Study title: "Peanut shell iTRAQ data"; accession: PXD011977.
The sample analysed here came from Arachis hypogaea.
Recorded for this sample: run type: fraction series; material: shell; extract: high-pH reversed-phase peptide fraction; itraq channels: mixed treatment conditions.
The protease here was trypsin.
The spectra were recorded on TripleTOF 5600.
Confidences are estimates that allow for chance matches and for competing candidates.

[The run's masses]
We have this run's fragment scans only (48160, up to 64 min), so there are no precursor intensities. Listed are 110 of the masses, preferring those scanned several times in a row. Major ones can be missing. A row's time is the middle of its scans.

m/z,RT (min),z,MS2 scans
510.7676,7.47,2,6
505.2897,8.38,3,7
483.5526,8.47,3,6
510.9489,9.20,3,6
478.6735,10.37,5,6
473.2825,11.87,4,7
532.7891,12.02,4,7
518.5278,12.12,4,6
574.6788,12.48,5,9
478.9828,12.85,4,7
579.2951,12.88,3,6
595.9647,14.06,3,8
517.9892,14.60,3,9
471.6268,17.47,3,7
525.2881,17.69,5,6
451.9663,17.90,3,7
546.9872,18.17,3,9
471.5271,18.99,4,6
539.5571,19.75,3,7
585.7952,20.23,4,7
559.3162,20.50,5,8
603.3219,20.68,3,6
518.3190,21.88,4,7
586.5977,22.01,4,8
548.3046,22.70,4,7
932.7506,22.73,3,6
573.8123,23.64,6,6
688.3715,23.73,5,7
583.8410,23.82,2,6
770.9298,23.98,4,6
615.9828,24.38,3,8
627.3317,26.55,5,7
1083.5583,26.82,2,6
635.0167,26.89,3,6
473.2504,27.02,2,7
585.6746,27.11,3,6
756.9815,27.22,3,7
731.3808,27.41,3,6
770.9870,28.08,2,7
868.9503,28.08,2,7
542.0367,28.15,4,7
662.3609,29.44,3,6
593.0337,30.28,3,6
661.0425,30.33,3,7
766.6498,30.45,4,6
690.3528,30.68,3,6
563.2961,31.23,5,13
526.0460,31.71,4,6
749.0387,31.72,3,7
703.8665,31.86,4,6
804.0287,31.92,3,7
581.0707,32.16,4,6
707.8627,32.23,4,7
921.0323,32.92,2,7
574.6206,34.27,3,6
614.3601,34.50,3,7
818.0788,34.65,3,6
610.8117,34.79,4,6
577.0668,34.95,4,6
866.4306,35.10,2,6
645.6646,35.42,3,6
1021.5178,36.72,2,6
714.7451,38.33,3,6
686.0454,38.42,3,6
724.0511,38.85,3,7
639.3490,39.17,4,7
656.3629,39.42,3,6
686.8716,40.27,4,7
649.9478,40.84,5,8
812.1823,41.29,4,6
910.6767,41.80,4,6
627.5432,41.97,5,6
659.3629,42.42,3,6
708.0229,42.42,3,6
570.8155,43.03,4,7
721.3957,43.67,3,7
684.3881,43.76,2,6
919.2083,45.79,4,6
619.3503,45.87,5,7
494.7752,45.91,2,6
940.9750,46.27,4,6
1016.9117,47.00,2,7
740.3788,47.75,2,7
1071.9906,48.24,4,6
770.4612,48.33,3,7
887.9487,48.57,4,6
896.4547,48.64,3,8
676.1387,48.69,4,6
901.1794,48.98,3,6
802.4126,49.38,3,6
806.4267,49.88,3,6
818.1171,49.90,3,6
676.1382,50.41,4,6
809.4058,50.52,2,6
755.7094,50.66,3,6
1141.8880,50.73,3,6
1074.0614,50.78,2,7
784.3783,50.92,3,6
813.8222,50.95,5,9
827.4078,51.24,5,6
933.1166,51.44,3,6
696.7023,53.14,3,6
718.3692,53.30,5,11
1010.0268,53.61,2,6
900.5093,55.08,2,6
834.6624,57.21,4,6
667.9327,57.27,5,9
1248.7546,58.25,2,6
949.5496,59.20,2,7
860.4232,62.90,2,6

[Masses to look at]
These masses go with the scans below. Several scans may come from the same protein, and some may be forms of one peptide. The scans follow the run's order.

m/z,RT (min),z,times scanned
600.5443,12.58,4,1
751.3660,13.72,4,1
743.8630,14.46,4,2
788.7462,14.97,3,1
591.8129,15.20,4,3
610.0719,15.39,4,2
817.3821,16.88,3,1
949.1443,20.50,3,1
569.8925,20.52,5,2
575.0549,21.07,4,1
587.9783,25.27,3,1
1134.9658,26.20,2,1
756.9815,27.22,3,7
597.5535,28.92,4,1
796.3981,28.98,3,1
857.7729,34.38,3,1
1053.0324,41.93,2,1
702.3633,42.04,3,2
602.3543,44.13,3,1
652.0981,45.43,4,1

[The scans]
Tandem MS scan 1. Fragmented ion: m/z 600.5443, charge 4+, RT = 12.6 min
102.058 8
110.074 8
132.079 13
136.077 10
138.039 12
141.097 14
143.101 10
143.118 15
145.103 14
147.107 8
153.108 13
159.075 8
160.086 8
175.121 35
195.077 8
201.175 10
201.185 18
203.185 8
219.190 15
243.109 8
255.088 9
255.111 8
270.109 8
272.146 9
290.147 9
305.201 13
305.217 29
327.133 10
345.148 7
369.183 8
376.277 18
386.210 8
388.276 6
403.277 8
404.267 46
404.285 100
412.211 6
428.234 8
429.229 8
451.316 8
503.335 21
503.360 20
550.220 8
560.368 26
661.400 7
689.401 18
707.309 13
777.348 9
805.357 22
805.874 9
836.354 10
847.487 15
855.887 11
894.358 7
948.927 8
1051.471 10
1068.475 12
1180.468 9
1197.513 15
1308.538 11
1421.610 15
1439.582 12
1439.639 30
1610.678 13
Best candidate: [iTRAQ8plex]-VVGETGLNQENTEYDRDR
Confidence in the match: almost certain, 99%
Ion assignments:
- b1, 404.285
- y1, 175.121
- y11, 1439.639
- b3, 560.368
- y13 2+, 805.357
- b4, 689.401
- b6, 847.487
- y11-H2O, 1421.610
- y9, 1197.513
- y5-NH3, 707.309
- y8, 1068.475
- y14 2+, 855.887
- y10-NH3, 1308.538
- Imm-Y, 136.077
- y6-NH3, 836.354
- y2, 290.147
- y9-NH3, 1180.468
- internal TG, 159.075
- y3-H2O, 428.234
- internal NQ, 243.109
- y16 2+, 948.927
- y3-NH3, 429.229

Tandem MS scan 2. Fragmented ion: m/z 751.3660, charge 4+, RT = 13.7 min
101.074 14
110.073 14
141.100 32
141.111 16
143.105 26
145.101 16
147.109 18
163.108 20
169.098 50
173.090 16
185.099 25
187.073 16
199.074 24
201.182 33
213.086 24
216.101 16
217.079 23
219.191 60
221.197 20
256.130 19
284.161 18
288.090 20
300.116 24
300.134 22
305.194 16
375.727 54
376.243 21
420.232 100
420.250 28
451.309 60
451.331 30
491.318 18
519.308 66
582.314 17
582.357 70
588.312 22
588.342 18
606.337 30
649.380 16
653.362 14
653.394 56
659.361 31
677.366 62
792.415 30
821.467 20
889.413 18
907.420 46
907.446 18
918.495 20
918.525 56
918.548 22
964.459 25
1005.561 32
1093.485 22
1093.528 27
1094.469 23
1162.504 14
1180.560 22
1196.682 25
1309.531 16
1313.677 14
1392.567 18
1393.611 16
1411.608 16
Best candidate: [iTRAQ8plex]-DVSAN[Deamidated]DGESETVTATSQSPAPAMK[iTRAQ8plex]
Confidence in the match: almost certain, 98%
Ion assignments:
- b1, 420.232
- y2, 582.357
- b2, 519.308
- b4, 677.366
- y1, 451.309
- y3, 653.394
- y4 2+, 375.727
- internal PA, 169.098
- b6, 907.420
- y7, 1005.561
- b4-H2O, 659.361
- b3, 606.337
- b5, 792.415
- b7, 964.459
- internal ES, 217.079
- y6, 918.548
- b8, 1093.485
- internal PAM, 300.134
- internal SPA, 256.130
- b6-H2O, 889.413
- a2, 491.318
- b11-NH3, 1393.611
- internal TA, 173.090
- a4, 649.380
- b9-H2O, 1162.504

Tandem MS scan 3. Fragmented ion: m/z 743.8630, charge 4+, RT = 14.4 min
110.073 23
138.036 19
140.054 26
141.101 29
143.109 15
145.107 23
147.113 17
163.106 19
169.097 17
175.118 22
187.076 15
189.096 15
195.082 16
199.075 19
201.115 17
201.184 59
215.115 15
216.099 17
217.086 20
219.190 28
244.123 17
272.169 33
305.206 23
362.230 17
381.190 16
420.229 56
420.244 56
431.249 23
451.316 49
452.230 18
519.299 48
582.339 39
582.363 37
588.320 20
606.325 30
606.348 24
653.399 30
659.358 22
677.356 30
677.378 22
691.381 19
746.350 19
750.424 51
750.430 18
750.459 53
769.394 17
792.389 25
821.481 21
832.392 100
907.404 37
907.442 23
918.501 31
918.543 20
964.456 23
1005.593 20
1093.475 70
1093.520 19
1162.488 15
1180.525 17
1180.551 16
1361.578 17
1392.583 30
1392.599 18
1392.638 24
Best candidate: [iTRAQ8plex]-DVSAN[Deamidated]DGESETVAATSQSPAPAMK[iTRAQ8plex]
Confidence in the match: highly likely, 95%
Ion assignments:
- b8, 1093.475
- b1, 420.244
- y4, 750.459
- y1, 451.316
- b2, 519.299
- y2, 582.363
- y3, 653.399
- b5, 792.389
- b3, 606.348
- b6, 907.442
- b7, 964.456
- b4, 677.378
- b4-H2O, 659.358
- y5, 821.481
- b3-H2O, 588.320
- y6, 918.543
- b11-H2O, 1392.599
- b9, 1180.525

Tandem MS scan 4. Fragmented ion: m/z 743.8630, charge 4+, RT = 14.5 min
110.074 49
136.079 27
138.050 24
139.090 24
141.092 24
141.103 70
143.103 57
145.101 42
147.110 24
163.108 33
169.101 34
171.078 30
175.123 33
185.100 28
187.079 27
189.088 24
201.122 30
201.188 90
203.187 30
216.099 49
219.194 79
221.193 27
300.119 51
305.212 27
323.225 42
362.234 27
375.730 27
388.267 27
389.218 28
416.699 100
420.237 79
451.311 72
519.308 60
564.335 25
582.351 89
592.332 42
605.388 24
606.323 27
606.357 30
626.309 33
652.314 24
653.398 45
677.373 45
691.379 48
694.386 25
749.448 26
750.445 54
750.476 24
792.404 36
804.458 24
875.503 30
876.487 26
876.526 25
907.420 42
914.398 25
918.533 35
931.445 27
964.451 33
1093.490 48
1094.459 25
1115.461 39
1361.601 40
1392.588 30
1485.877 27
Same precursor as scan 3 and at about the same time. Recurring here: that scan's b5, b7, b8, y1, y2, y3, y4 and y6.
Best candidate: [iTRAQ8plex]-DVSAN[Deamidated]DGESETVAATSQSPAPAMK[iTRAQ8plex]
Confidence in the match: almost certain, 98%
Ion assignments:
- y2, 582.351
- b1, 420.237
- y1, 451.311
- b2, 519.308
- y4, 750.445
- b8, 1093.490
- b4, 677.373
- y3, 653.398
- b6, 907.420
- b5, 792.404
- y6, 918.533
- b7, 964.451
- b11-H2O, 1392.588
- y4 2+, 375.730
- tag ion, 305.212
- y5-NH3, 804.458

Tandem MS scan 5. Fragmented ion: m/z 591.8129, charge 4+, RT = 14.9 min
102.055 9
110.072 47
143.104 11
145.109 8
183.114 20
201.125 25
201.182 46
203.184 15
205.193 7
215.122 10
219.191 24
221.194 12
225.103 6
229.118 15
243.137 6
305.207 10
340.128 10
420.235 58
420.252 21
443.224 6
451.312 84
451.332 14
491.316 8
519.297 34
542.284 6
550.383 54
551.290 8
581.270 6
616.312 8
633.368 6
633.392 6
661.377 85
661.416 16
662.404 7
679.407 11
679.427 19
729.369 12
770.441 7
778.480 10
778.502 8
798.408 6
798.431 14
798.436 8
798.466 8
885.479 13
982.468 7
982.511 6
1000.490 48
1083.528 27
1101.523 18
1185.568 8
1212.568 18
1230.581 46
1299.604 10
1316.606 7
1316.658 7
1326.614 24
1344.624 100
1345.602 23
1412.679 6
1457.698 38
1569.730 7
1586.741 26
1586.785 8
Best candidate: [iTRAQ8plex]-DVAAHSDTENLEVEVK[iTRAQ8plex]
Confidence in the match: almost certain, 99%
Ion assignments:
- b10, 1344.624
- b4, 661.377
- y1, 451.312
- b1, 420.235
- y2, 550.383
- b7, 1000.490
- Imm-H, 110.072
- b9, 1230.581
- b11, 1457.698
- b2, 519.297
- b8-H2O, 1083.528
- b12, 1586.741
- b10-H2O, 1326.614
- y3, 679.427
- b9-H2O, 1212.568
- b8, 1101.523
- y3-H2O, 661.416
- internal EV, 229.118
- b6, 885.479
- b11 2+, 729.369
- Imm-E, 102.055
- y4, 778.502
- b5, 798.436
- a2, 491.316
- b12-NH3, 1569.730
- a5, 770.441
- y3-NH3, 662.404
- b7-H2O, 982.468

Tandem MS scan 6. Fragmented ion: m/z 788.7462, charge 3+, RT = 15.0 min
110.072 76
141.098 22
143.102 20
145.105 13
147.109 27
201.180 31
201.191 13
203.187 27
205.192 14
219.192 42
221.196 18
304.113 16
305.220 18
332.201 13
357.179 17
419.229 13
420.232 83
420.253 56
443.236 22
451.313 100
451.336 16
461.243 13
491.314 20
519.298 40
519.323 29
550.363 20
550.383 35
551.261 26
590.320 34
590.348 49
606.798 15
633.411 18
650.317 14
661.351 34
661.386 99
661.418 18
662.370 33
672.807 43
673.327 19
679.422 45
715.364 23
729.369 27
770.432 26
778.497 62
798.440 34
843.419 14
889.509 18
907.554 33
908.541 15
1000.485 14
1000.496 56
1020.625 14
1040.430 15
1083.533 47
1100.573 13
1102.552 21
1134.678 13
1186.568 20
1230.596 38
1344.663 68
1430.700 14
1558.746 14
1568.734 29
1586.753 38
The same neutral mass as scan 5, in a different charge state and at about the same time. Shared peaks include that scan's b7, b9, b11 2+, b12, y1, y2, y3 and y4.
Best candidate: [iTRAQ8plex]-DVAAHSDTENLEVEVK[iTRAQ8plex]
Confidence in the match: almost certain, 99%
Ion assignments:
- y1, 451.313
- b4, 661.386
- b1, 420.232
- Imm-H, 110.072
- y4, 778.497
- b7, 1000.496
- b3, 590.348
- b8-H2O, 1083.533
- y3, 679.422
- b10 2+, 672.807
- b2, 519.298
- b12, 1586.753
- b9, 1230.596
- y2, 550.383
- b5, 798.440
- y5, 907.554
- b12-H2O, 1568.734
- b11 2+, 729.369
- b6 2+, 443.236
- a2, 491.314
- y3-H2O, 661.418
- internal ENL, 357.179
- internal SDT, 304.113
- b9-H2O 2+, 606.798
- y6, 1020.625
- b13 2+, 843.419
- y7, 1134.678

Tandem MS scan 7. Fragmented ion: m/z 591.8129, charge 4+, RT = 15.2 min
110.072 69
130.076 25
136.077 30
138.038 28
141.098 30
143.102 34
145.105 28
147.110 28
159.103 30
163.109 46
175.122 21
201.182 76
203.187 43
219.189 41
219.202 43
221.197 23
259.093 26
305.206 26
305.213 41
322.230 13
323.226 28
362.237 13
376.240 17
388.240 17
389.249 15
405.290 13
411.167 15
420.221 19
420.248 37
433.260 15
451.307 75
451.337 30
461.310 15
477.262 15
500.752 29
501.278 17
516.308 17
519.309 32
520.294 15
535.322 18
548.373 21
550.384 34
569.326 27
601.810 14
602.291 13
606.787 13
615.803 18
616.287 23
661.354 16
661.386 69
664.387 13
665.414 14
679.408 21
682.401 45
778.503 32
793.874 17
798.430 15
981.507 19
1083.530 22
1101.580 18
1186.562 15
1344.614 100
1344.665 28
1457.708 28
Same precursor as scan 5 and at about the same time. The peaks in common include that scan's b2, b4, b5, b10, b11, y2 and y4.
Best candidate: [iTRAQ8plex]-DVAAHSDTENLEVEVK[iTRAQ8plex]
Confidence in the match: almost certain, 99%
Ion assignments:
- b10, 1344.614
- Imm-H, 110.072
- b4, 661.386
- tag ion, 305.213
- y2, 550.384
- b2, 519.309
- y4, 778.503
- b7 2+, 500.752
- b11, 1457.708
- b8-H2O, 1083.530
- b9 2+, 615.803
- b12 2+, 793.874
- b5, 798.430
- b9-H2O 2+, 606.787

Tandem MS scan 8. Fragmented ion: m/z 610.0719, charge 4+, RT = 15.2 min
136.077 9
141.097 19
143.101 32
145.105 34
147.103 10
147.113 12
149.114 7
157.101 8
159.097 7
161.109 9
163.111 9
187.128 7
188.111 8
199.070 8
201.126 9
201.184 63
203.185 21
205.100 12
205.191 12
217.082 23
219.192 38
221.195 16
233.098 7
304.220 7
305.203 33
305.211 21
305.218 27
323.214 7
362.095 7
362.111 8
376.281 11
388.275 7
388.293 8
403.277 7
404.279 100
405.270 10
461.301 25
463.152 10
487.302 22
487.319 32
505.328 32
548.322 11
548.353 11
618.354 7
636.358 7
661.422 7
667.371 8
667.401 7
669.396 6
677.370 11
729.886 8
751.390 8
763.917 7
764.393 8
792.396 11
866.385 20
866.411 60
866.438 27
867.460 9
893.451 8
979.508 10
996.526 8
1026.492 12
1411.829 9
Best candidate: [iTRAQ8plex]-VTMDDIK[iTRAQ8plex]DEDK[iTRAQ8plex]ES
Confidence in the match: almost certain, 99%
Ion assignments:
- b1, 404.279
- b5, 866.411
- b2-H2O, 487.319
- b2, 505.328
- y2-H2O, 217.082
- tag ion, 305.211
- y6, 1026.492
- a1, 376.281
- internal K[iTRAQ8plex]DED, 792.396
- internal K[iTRAQ8plex]DE, 677.370
- b6, 979.508
- b7, 1411.829
- y7 2+, 729.886
- b4, 751.390
- y5-H2O, 893.451
- y3, 667.401
- b3, 636.358
- b3-H2O, 618.354
- b8 2+, 763.917

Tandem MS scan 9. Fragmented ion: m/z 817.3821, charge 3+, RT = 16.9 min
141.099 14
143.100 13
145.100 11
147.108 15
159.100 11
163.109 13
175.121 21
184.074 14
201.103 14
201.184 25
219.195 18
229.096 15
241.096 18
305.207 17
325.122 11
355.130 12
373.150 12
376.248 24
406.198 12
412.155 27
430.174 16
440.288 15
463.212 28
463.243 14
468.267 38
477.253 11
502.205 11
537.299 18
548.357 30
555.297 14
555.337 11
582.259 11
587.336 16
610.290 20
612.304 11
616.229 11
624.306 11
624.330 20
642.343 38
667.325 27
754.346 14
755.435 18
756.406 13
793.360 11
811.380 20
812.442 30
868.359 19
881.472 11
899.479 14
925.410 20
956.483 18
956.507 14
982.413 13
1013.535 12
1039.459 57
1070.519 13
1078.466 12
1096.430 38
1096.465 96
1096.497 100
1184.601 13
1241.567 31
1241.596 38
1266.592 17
Best candidate: [iTRAQ8plex]-YSSLGSGGGGGGIGGGGGGSGFGGSSR
Confidence in the match: almost certain, 99%
Ion assignments:
- y14, 1096.465
- y13, 1039.459
- b1, 468.267
- b12, 1241.596
- b3, 642.343
- b5, 812.442
- y11 2+, 463.212
- y7, 667.325
- y1, 175.121
- y6, 610.290
- y9, 811.380
- b3-H2O, 624.330
- y11, 925.410
- b4, 755.435
- b2-H2O, 537.299
- y16, 1266.592
- internal GGGG, 229.096
- a1, 440.288
- y8, 754.346
- b7, 956.507
- b6, 899.479
- b11, 1184.601
- y4, 406.198
- b8, 1013.535
- y14-H2O, 1078.466
- y9-H2O, 793.360
- b6-H2O, 881.472

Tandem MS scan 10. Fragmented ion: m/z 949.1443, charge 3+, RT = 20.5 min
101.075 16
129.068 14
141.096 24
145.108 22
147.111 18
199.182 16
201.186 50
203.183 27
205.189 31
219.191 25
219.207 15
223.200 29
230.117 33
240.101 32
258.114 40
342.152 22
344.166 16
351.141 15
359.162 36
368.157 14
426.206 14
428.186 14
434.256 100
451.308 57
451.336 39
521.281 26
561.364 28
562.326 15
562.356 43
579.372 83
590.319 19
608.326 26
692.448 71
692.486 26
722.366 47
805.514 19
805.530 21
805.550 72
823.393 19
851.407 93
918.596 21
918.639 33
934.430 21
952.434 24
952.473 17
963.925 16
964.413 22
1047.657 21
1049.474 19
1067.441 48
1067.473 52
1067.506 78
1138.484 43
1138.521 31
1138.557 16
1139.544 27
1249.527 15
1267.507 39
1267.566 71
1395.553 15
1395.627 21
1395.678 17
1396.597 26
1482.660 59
Best candidate: [iTRAQ8plex]-ESSNETDAEQSSTQEILLQK[iTRAQ8plex]
Confidence in the match: almost certain, 99%
Ion assignments:
- b1, 434.256
- b5, 851.407
- y2, 579.372
- y4, 805.550
- y3, 692.448
- b9, 1267.566
- b11, 1482.660
- y5-NH3 2+, 451.308
- b7, 1067.473
- b4, 722.366
- y2-NH3, 562.356
- y5, 918.639
- b8, 1138.521
- y2-H2O, 561.364
- b2, 521.281
- b3, 608.326
- b6, 952.434
- b10, 1395.627
- y6, 1047.657
- b6-H2O, 934.430
- b3-H2O, 590.319
- b7-H2O, 1049.474
- b9-H2O, 1249.527

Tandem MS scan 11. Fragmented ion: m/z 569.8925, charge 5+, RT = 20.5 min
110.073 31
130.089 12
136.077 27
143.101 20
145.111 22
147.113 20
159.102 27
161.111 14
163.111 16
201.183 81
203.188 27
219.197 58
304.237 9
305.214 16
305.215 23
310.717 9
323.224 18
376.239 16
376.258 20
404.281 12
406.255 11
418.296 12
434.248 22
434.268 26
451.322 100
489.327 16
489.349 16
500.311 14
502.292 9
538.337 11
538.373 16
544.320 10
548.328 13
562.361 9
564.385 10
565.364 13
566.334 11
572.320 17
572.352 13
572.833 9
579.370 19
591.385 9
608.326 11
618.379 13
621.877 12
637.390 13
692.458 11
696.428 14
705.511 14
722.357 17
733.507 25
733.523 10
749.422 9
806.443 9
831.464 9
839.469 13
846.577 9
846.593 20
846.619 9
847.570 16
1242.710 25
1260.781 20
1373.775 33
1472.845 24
The same neutral mass as scan 10, at another charge and at about the same time. Recurring here: that scan's b1, b3, b4, y2 and y3.
Best candidate: [iTRAQ8plex]-ESSNETDAEQSSTQEILLQK[iTRAQ8plex]
Confidence in the match: highly likely, 90%
Ion assignments:
- y1, 451.322
- b1, 434.248
- y2, 579.370
- b4, 722.357
- b3, 608.326
- a1, 406.255
- y3, 692.458
- y2-NH3, 562.361

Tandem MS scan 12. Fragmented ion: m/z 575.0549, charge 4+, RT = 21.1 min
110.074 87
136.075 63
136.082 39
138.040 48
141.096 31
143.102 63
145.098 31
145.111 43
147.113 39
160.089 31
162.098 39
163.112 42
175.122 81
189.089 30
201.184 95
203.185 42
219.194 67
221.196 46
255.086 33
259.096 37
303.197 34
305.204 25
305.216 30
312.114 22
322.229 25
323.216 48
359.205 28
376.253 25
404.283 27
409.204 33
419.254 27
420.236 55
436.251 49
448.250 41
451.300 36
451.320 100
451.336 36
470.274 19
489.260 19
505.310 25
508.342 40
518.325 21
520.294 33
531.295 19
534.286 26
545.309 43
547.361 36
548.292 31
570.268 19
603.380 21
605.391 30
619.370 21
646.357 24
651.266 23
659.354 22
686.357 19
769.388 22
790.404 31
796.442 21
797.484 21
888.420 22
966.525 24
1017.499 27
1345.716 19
Best candidate: [iTRAQ8plex]-NTIYAVHIEYGANPTATR selected as M+2
Confidence in the match: about even, 50%
Ion assignments:
- Imm-H, 110.074
- y1, 175.122
- Imm-Y, 136.075
- y5, 545.309
- y4, 448.250
- b2, 520.294
- a3, 605.391
- b1, 419.254
- y6, 659.354
- y8-H2O, 769.388
- b4, 796.442
- b9, 1345.716

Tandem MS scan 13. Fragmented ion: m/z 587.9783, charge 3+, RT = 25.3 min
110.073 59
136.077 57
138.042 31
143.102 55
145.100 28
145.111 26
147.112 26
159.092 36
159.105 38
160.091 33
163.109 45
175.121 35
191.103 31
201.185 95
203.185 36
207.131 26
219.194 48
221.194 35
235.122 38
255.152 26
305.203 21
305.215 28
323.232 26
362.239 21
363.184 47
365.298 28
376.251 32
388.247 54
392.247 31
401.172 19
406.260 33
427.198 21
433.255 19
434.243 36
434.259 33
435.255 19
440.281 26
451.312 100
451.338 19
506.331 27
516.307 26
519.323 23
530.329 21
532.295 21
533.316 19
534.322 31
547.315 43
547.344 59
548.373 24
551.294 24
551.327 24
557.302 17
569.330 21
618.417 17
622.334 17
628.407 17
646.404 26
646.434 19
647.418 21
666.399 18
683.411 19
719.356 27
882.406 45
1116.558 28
Best candidate: [iTRAQ8plex]-ELVPHYLQDMGR
Confidence in the match: almost certain, 99%
Ion assignments:
- b2, 547.344
- Imm-H, 110.073
- Imm-Y, 136.077
- y3, 363.184
- y1, 175.121
- b1, 434.259
- a1, 406.260
- tag ion, 305.215
- y6, 719.356
- a3, 618.417
- b3-H2O, 628.407

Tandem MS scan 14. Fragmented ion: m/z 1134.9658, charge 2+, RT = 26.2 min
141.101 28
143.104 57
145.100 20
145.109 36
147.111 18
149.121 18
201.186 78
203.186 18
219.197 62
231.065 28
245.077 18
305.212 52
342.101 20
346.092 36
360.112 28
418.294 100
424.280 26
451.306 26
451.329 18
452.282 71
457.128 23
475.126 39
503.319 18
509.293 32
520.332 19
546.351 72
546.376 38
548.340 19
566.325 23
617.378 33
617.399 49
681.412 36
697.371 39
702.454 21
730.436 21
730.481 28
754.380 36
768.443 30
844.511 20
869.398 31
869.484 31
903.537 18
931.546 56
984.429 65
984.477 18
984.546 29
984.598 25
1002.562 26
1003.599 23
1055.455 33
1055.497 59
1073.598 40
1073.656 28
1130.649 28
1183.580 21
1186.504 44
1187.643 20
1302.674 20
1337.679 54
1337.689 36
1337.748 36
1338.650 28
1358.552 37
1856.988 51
Best candidate: [iTRAQ8plex]-LQALNSAAGGDEDDDEDDD
Confidence in the match: highly likely, 90%
Ion assignments:
- b1, 418.294
- b2, 546.351
- b6, 931.546
- tag ion, 305.212
- b3, 617.399
- y4-H2O, 475.126
- y3-H2O, 346.092
- b4, 730.481
- y2-H2O, 231.065
- b9, 1130.649
- b5, 844.511
- b11, 1302.674
- b10, 1187.643

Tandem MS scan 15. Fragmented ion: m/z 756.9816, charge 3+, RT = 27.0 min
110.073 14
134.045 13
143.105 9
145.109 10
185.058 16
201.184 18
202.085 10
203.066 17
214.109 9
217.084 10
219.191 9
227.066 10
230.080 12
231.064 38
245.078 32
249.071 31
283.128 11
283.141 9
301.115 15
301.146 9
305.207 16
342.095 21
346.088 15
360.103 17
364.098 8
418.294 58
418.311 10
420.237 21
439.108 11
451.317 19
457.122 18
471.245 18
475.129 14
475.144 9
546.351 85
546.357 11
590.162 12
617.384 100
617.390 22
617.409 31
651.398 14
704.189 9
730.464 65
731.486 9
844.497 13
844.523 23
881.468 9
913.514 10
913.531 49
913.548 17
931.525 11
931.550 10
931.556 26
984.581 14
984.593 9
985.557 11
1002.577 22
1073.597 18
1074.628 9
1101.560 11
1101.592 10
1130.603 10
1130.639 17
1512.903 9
Same neutral mass as scan 14, at another charge. The peaks in common include that scan's b1, b2, b3, b4, b5, b6 and b9.
Best candidate: [iTRAQ8plex]-LQALNSAAGGDEDDDEDDD
Confidence in the match: almost certain, 99%
Ion assignments:
- b4, 730.464
- b1, 418.294
- y2-H2O, 231.064
- y2, 249.071
- b5, 844.523
- b3, 617.390
- b7, 1002.577
- internal DED-H2O, 342.095
- internal DED, 360.103
- b9, 1130.639
- b6-H2O, 913.548
- internal AGGD, 301.115
- y3-H2O, 346.088
- y4-H2O, 475.129
- b7-H2O, 984.581
- y1, 134.045
- y5-H2O, 590.162
- b7-NH3, 985.557
- b2, 546.357
- b6, 931.550
- y3, 364.098

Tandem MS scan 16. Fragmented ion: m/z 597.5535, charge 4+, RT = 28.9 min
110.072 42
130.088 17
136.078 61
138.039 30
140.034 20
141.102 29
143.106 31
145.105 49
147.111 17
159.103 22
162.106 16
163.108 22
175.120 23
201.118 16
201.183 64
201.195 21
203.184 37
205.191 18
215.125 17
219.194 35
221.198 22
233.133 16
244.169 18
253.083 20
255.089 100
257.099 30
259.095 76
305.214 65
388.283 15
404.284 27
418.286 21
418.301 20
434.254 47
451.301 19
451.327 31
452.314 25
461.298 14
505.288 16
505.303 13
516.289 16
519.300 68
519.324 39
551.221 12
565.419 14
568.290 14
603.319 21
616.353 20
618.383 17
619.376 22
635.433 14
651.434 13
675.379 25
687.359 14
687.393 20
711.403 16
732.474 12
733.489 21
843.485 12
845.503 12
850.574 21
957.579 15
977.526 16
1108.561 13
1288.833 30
Best candidate: [iTRAQ8plex]-VDPLPDGSGHMFNLSVQNR
Confidence in the match: highly likely, 90%
Ion assignments:
- b2, 519.300
- tag ion, 305.214
- Imm-H, 110.072
- b1, 404.284
- y1, 175.120
- y5, 603.319
- b3, 616.353
- y4, 516.289
- y8, 977.526
- y9, 1108.561

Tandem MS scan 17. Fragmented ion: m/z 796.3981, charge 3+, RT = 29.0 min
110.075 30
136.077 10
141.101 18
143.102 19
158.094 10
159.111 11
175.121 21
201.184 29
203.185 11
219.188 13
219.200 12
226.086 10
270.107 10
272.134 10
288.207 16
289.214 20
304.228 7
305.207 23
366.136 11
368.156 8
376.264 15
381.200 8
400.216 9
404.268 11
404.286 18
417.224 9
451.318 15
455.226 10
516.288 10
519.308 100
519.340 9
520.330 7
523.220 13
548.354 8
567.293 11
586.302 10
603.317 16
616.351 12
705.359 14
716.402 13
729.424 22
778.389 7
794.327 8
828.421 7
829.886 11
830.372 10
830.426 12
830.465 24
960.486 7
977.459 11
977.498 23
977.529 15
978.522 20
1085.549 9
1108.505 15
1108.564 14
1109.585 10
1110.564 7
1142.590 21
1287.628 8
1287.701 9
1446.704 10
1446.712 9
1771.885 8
The same neutral mass as scan 16, at another charge and at about the same time. Shared peaks include scan 16's b1, b2, b3, y1, y4, y5, y8 and y9.
Best candidate: [iTRAQ8plex]-VDPLPDGSGHMFNLSVQNR
Confidence in the match: almost certain, 99%
Ion assignments:
- b2, 519.308
- b16-NH3 2+, 977.498
- b9, 1142.590
- y1, 175.121
- b1, 404.286
- y5, 603.317
- y8, 977.529
- y9, 1108.564
- y6, 716.402
- b3, 616.351
- y15 2+, 829.886
- y4, 516.288
- y1-NH3, 158.094
- y2-NH3, 272.134
- y5-NH3, 586.302
- internal PDG, 270.107
- y13, 1446.704
- y3, 417.224
- y16, 1771.885
- y8-NH3, 960.486

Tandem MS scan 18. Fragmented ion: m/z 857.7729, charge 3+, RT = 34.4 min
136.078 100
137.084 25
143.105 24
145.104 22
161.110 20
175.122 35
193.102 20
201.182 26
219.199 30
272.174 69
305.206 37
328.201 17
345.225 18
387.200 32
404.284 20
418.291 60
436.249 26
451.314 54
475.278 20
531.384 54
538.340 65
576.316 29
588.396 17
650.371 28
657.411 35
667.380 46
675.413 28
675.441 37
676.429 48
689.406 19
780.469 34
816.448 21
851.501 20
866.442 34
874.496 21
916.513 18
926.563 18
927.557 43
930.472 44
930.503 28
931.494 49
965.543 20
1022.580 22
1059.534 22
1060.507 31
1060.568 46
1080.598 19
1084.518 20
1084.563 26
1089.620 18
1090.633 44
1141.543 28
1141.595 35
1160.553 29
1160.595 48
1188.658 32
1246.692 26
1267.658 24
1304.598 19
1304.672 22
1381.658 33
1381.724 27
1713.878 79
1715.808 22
Best candidate: [iTRAQ8plex]-MTLSEFAGYTSGGGGALESK[iTRAQ8plex]
Confidence in the match: almost certain, 99%
Ion assignments:
- Imm-Y, 136.078
- y2, 538.340
- y1, 451.314
- y3, 667.380
- b8, 1141.595
- b5, 866.442
- y4, 780.469
- y3-NH3, 650.371
- b7, 1084.563
- b1, 436.249
- Imm-Y isotope, 137.084
- y11, 1267.658
- b9, 1304.672
- y19-H2O 2+, 1059.534
- y8, 1022.580
- y7, 965.543
- y5, 851.501

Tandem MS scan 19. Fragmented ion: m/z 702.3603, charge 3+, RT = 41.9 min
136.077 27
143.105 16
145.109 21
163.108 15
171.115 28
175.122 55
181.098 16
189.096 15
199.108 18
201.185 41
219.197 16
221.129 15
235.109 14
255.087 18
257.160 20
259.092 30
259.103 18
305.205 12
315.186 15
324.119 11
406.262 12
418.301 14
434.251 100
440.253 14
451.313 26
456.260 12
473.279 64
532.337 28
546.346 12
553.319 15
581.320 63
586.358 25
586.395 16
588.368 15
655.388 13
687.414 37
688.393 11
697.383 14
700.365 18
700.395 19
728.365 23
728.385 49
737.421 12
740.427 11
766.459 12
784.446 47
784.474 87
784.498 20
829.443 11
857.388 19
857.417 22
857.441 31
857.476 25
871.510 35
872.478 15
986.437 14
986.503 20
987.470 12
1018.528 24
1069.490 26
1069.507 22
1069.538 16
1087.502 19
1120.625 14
Best candidate: [iTRAQ8plex]-EFFEETFSPTIGAAVR
Confidence in the match: almost certain, 99%
Ion assignments:
- b1, 434.251
- y8, 784.474
- y5, 473.279
- b2, 581.320
- y1, 175.122
- b3, 728.385
- y7, 687.414
- y9, 871.510
- b4, 857.441
- internal EE, 259.092
- y6, 586.358
- b6-H2O, 1069.507
- y2-NH3, 257.160
- a3, 700.395
- internal PT, 199.108
- internal PT-H2O, 181.098
- a2, 553.319
- internal FS, 235.109
- y8-H2O, 766.459
- a1, 406.262
- y5-NH3, 456.260

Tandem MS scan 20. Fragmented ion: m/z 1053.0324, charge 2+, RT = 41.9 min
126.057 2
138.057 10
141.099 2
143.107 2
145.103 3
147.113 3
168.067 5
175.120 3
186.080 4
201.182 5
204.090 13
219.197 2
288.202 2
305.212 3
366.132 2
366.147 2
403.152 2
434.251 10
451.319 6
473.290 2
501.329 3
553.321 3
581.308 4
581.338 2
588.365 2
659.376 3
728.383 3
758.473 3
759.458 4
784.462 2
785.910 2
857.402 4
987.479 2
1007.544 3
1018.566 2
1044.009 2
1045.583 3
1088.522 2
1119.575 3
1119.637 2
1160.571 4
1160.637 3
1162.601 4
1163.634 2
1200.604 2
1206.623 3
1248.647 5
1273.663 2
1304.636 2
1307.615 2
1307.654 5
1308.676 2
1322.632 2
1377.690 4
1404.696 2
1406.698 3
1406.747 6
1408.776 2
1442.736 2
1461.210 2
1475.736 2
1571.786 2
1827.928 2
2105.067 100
Same neutral mass as scan 19, at another charge and at about the same time. Shared peaks include that scan's b1, b2, b3, y1, y5 and y8.
Best candidate: [iTRAQ8plex]-EFFEETFSPTIGAAVR
Confidence in the match: highly likely, 90%
Ion assignments:
- prec, 2105.067
- b1, 434.251
- y12, 1248.647
- b2, 581.308
- y13, 1377.690
- a2, 553.321
- b3, 728.383
- tag ion, 305.212
- y1, 175.120
- y8, 784.462
- y11, 1119.637
- y10, 1018.566
- y5, 473.290

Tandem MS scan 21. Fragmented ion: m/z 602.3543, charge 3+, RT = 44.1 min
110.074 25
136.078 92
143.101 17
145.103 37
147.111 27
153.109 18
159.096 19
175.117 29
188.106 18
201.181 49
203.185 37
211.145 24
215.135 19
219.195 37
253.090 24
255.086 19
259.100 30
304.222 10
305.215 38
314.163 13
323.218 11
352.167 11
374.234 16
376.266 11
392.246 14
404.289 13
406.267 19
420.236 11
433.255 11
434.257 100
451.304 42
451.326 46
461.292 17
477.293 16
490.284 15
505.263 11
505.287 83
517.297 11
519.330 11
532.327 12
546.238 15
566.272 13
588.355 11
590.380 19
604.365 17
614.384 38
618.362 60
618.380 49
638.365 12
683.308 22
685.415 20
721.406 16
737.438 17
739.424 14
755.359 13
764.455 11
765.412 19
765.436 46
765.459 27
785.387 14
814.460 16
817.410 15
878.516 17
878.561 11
Best candidate: [iTRAQ8plex]-EAIFLIEAYK[iTRAQ8plex]
Confidence in the match: almost certain, 99%
Ion assignments:
- b1, 434.257
- Imm-Y, 136.078
- b2, 505.287
- b3, 618.380
- y1, 451.326
- b4, 765.436
- y2, 614.384
- tag ion, 305.215
- y3, 685.415
- a1, 406.267
- a3, 590.380
- b5, 878.516
- y4, 814.460
- a2, 477.293

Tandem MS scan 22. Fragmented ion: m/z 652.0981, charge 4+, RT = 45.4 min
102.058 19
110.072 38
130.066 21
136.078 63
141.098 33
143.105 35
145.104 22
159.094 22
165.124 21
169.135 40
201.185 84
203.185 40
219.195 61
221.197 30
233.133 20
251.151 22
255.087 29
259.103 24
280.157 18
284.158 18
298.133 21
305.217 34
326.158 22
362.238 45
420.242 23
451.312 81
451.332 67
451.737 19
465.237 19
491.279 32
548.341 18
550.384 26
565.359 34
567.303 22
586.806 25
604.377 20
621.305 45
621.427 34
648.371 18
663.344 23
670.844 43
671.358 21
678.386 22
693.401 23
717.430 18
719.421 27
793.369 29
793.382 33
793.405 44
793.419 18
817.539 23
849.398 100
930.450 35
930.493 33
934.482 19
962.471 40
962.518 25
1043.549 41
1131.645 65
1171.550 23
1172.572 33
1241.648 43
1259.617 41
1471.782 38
Best candidate: [iTRAQ8plex]-GWDEGILGGDGIPPMLQGGK[iTRAQ8plex]
Confidence in the match: highly likely, 90%
Ion assignments:
- b5, 849.398
- y1, 451.312
- y8, 1131.645
- b1, 362.238
- b6, 962.471
- y3, 565.359
- b3, 663.344
- Imm-W, 159.094
- y3-NH3, 548.341

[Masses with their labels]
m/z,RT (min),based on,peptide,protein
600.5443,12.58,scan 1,[iTRAQ8plex]-VVGETGLNQENTEYDRDR,Enhancer of mRNA-decapping protein 4 WD40 repeat region domain-containing protein (A0A444ZD55)
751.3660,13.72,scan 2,[iTRAQ8plex]-DVSAN[Deamidated]DGESETVTATSQSPAPAMK[iTRAQ8plex],a variant or close relative of Enhancer of mRNA-decapping protein 4 WD40 repeat region domain-containing protein (A0A444ZD55)
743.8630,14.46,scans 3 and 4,[iTRAQ8plex]-DVSAN[Deamidated]DGESETVAATSQSPAPAMK[iTRAQ8plex],Enhancer of mRNA-decapping protein 4 WD40 repeat region domain-containing protein (A0A444ZD55)
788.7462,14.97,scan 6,[iTRAQ8plex]-DVAAHSDTENLEVEVK[iTRAQ8plex],Enhancer of mRNA-decapping protein 4 WD40 repeat region domain-containing protein (A0A444ZD55)
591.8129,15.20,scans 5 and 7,[iTRAQ8plex]-DVAAHSDTENLEVEVK[iTRAQ8plex],Enhancer of mRNA-decapping protein 4 WD40 repeat region domain-containing protein (A0A444ZD55)
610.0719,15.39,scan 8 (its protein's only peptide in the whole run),[iTRAQ8plex]-VTMDDIK[iTRAQ8plex]DEDK[iTRAQ8plex]ES,50S ribosomal protein (A0A445BD27) (rests on one peptide)
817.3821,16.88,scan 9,[iTRAQ8plex]-YSSLGSGGGGGGIGGGGGGSGFGGSSR,Uncharacterized protein (A0A445DN07)
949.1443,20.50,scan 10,[iTRAQ8plex]-ESSNETDAEQSSTQEILLQK[iTRAQ8plex],Uncharacterized protein (A0A445DN07)
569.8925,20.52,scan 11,[iTRAQ8plex]-ESSNETDAEQSSTQEILLQK[iTRAQ8plex],Uncharacterized protein (A0A445DN07)
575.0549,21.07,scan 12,[iTRAQ8plex]-NTIYAVHIEYGANPTATR selected as M+2 (only a guess),"Enhancer of mRNA-decapping protein 4 WD40 repeat region domain-containing protein (A0A444ZD55), if the peptide is right"
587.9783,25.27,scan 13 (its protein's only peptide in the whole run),[iTRAQ8plex]-ELVPHYLQDMGR,Guanine nucleotide exchange factor SPIKE 1 (A0A444Z331) (rests on one peptide)
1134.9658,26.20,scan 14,[iTRAQ8plex]-LQALNSAAGGDEDDDEDDD,Large ribosomal subunit protein uL18 C-terminal eukaryotes domain-containing protein (A0A445ACF8)
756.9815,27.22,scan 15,[iTRAQ8plex]-LQALNSAAGGDEDDDEDDD,Large ribosomal subunit protein uL18 C-terminal eukaryotes domain-containing protein (A0A445ACF8)
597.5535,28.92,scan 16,[iTRAQ8plex]-VDPLPDGSGHMFNLSVQNR,Single-stranded DNA-binding protein (A0A445DP24)
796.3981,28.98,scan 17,[iTRAQ8plex]-VDPLPDGSGHMFNLSVQNR,Single-stranded DNA-binding protein (A0A445DP24)
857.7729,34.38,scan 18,[iTRAQ8plex]-MTLSEFAGYTSGGGGALESK[iTRAQ8plex],Uncharacterized protein (A0A445DN07)
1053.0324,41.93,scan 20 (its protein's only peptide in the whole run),[iTRAQ8plex]-EFFEETFSPTIGAAVR,K Homology domain-containing protein (A0A444X8C6) (rests on one peptide)
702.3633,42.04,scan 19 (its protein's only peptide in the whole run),[iTRAQ8plex]-EFFEETFSPTIGAAVR,K Homology domain-containing protein (A0A444X8C6) (rests on one peptide)
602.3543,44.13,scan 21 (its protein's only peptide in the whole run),[iTRAQ8plex]-EAIFLIEAYK[iTRAQ8plex],DUF3700 domain-containing protein (A0A445A441) (rests on one peptide)
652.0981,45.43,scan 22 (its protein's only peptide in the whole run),[iTRAQ8plex]-GWDEGILGGDGIPPMLQGGK[iTRAQ8plex],peptidylprolyl isomerase (A0A445DLT6) (rests on one peptide)

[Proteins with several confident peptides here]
- Scans 1, 2, 3, 4, 5, 6 and 7: 4 peptides of Enhancer of mRNA-decapping protein 4 WD40 repeat region domain-containing protein (Ahy_B04g069650, A0A444ZD55) or of its close relatives. Scan 12 may belong here too.
- Scans 9, 10, 11 and 18: 3 peptides of Uncharacterized protein (Ahy_A03g010635, A0A445DN07). These scans cover residues 52-71, 181-207 and 422-441 of its 559 residues.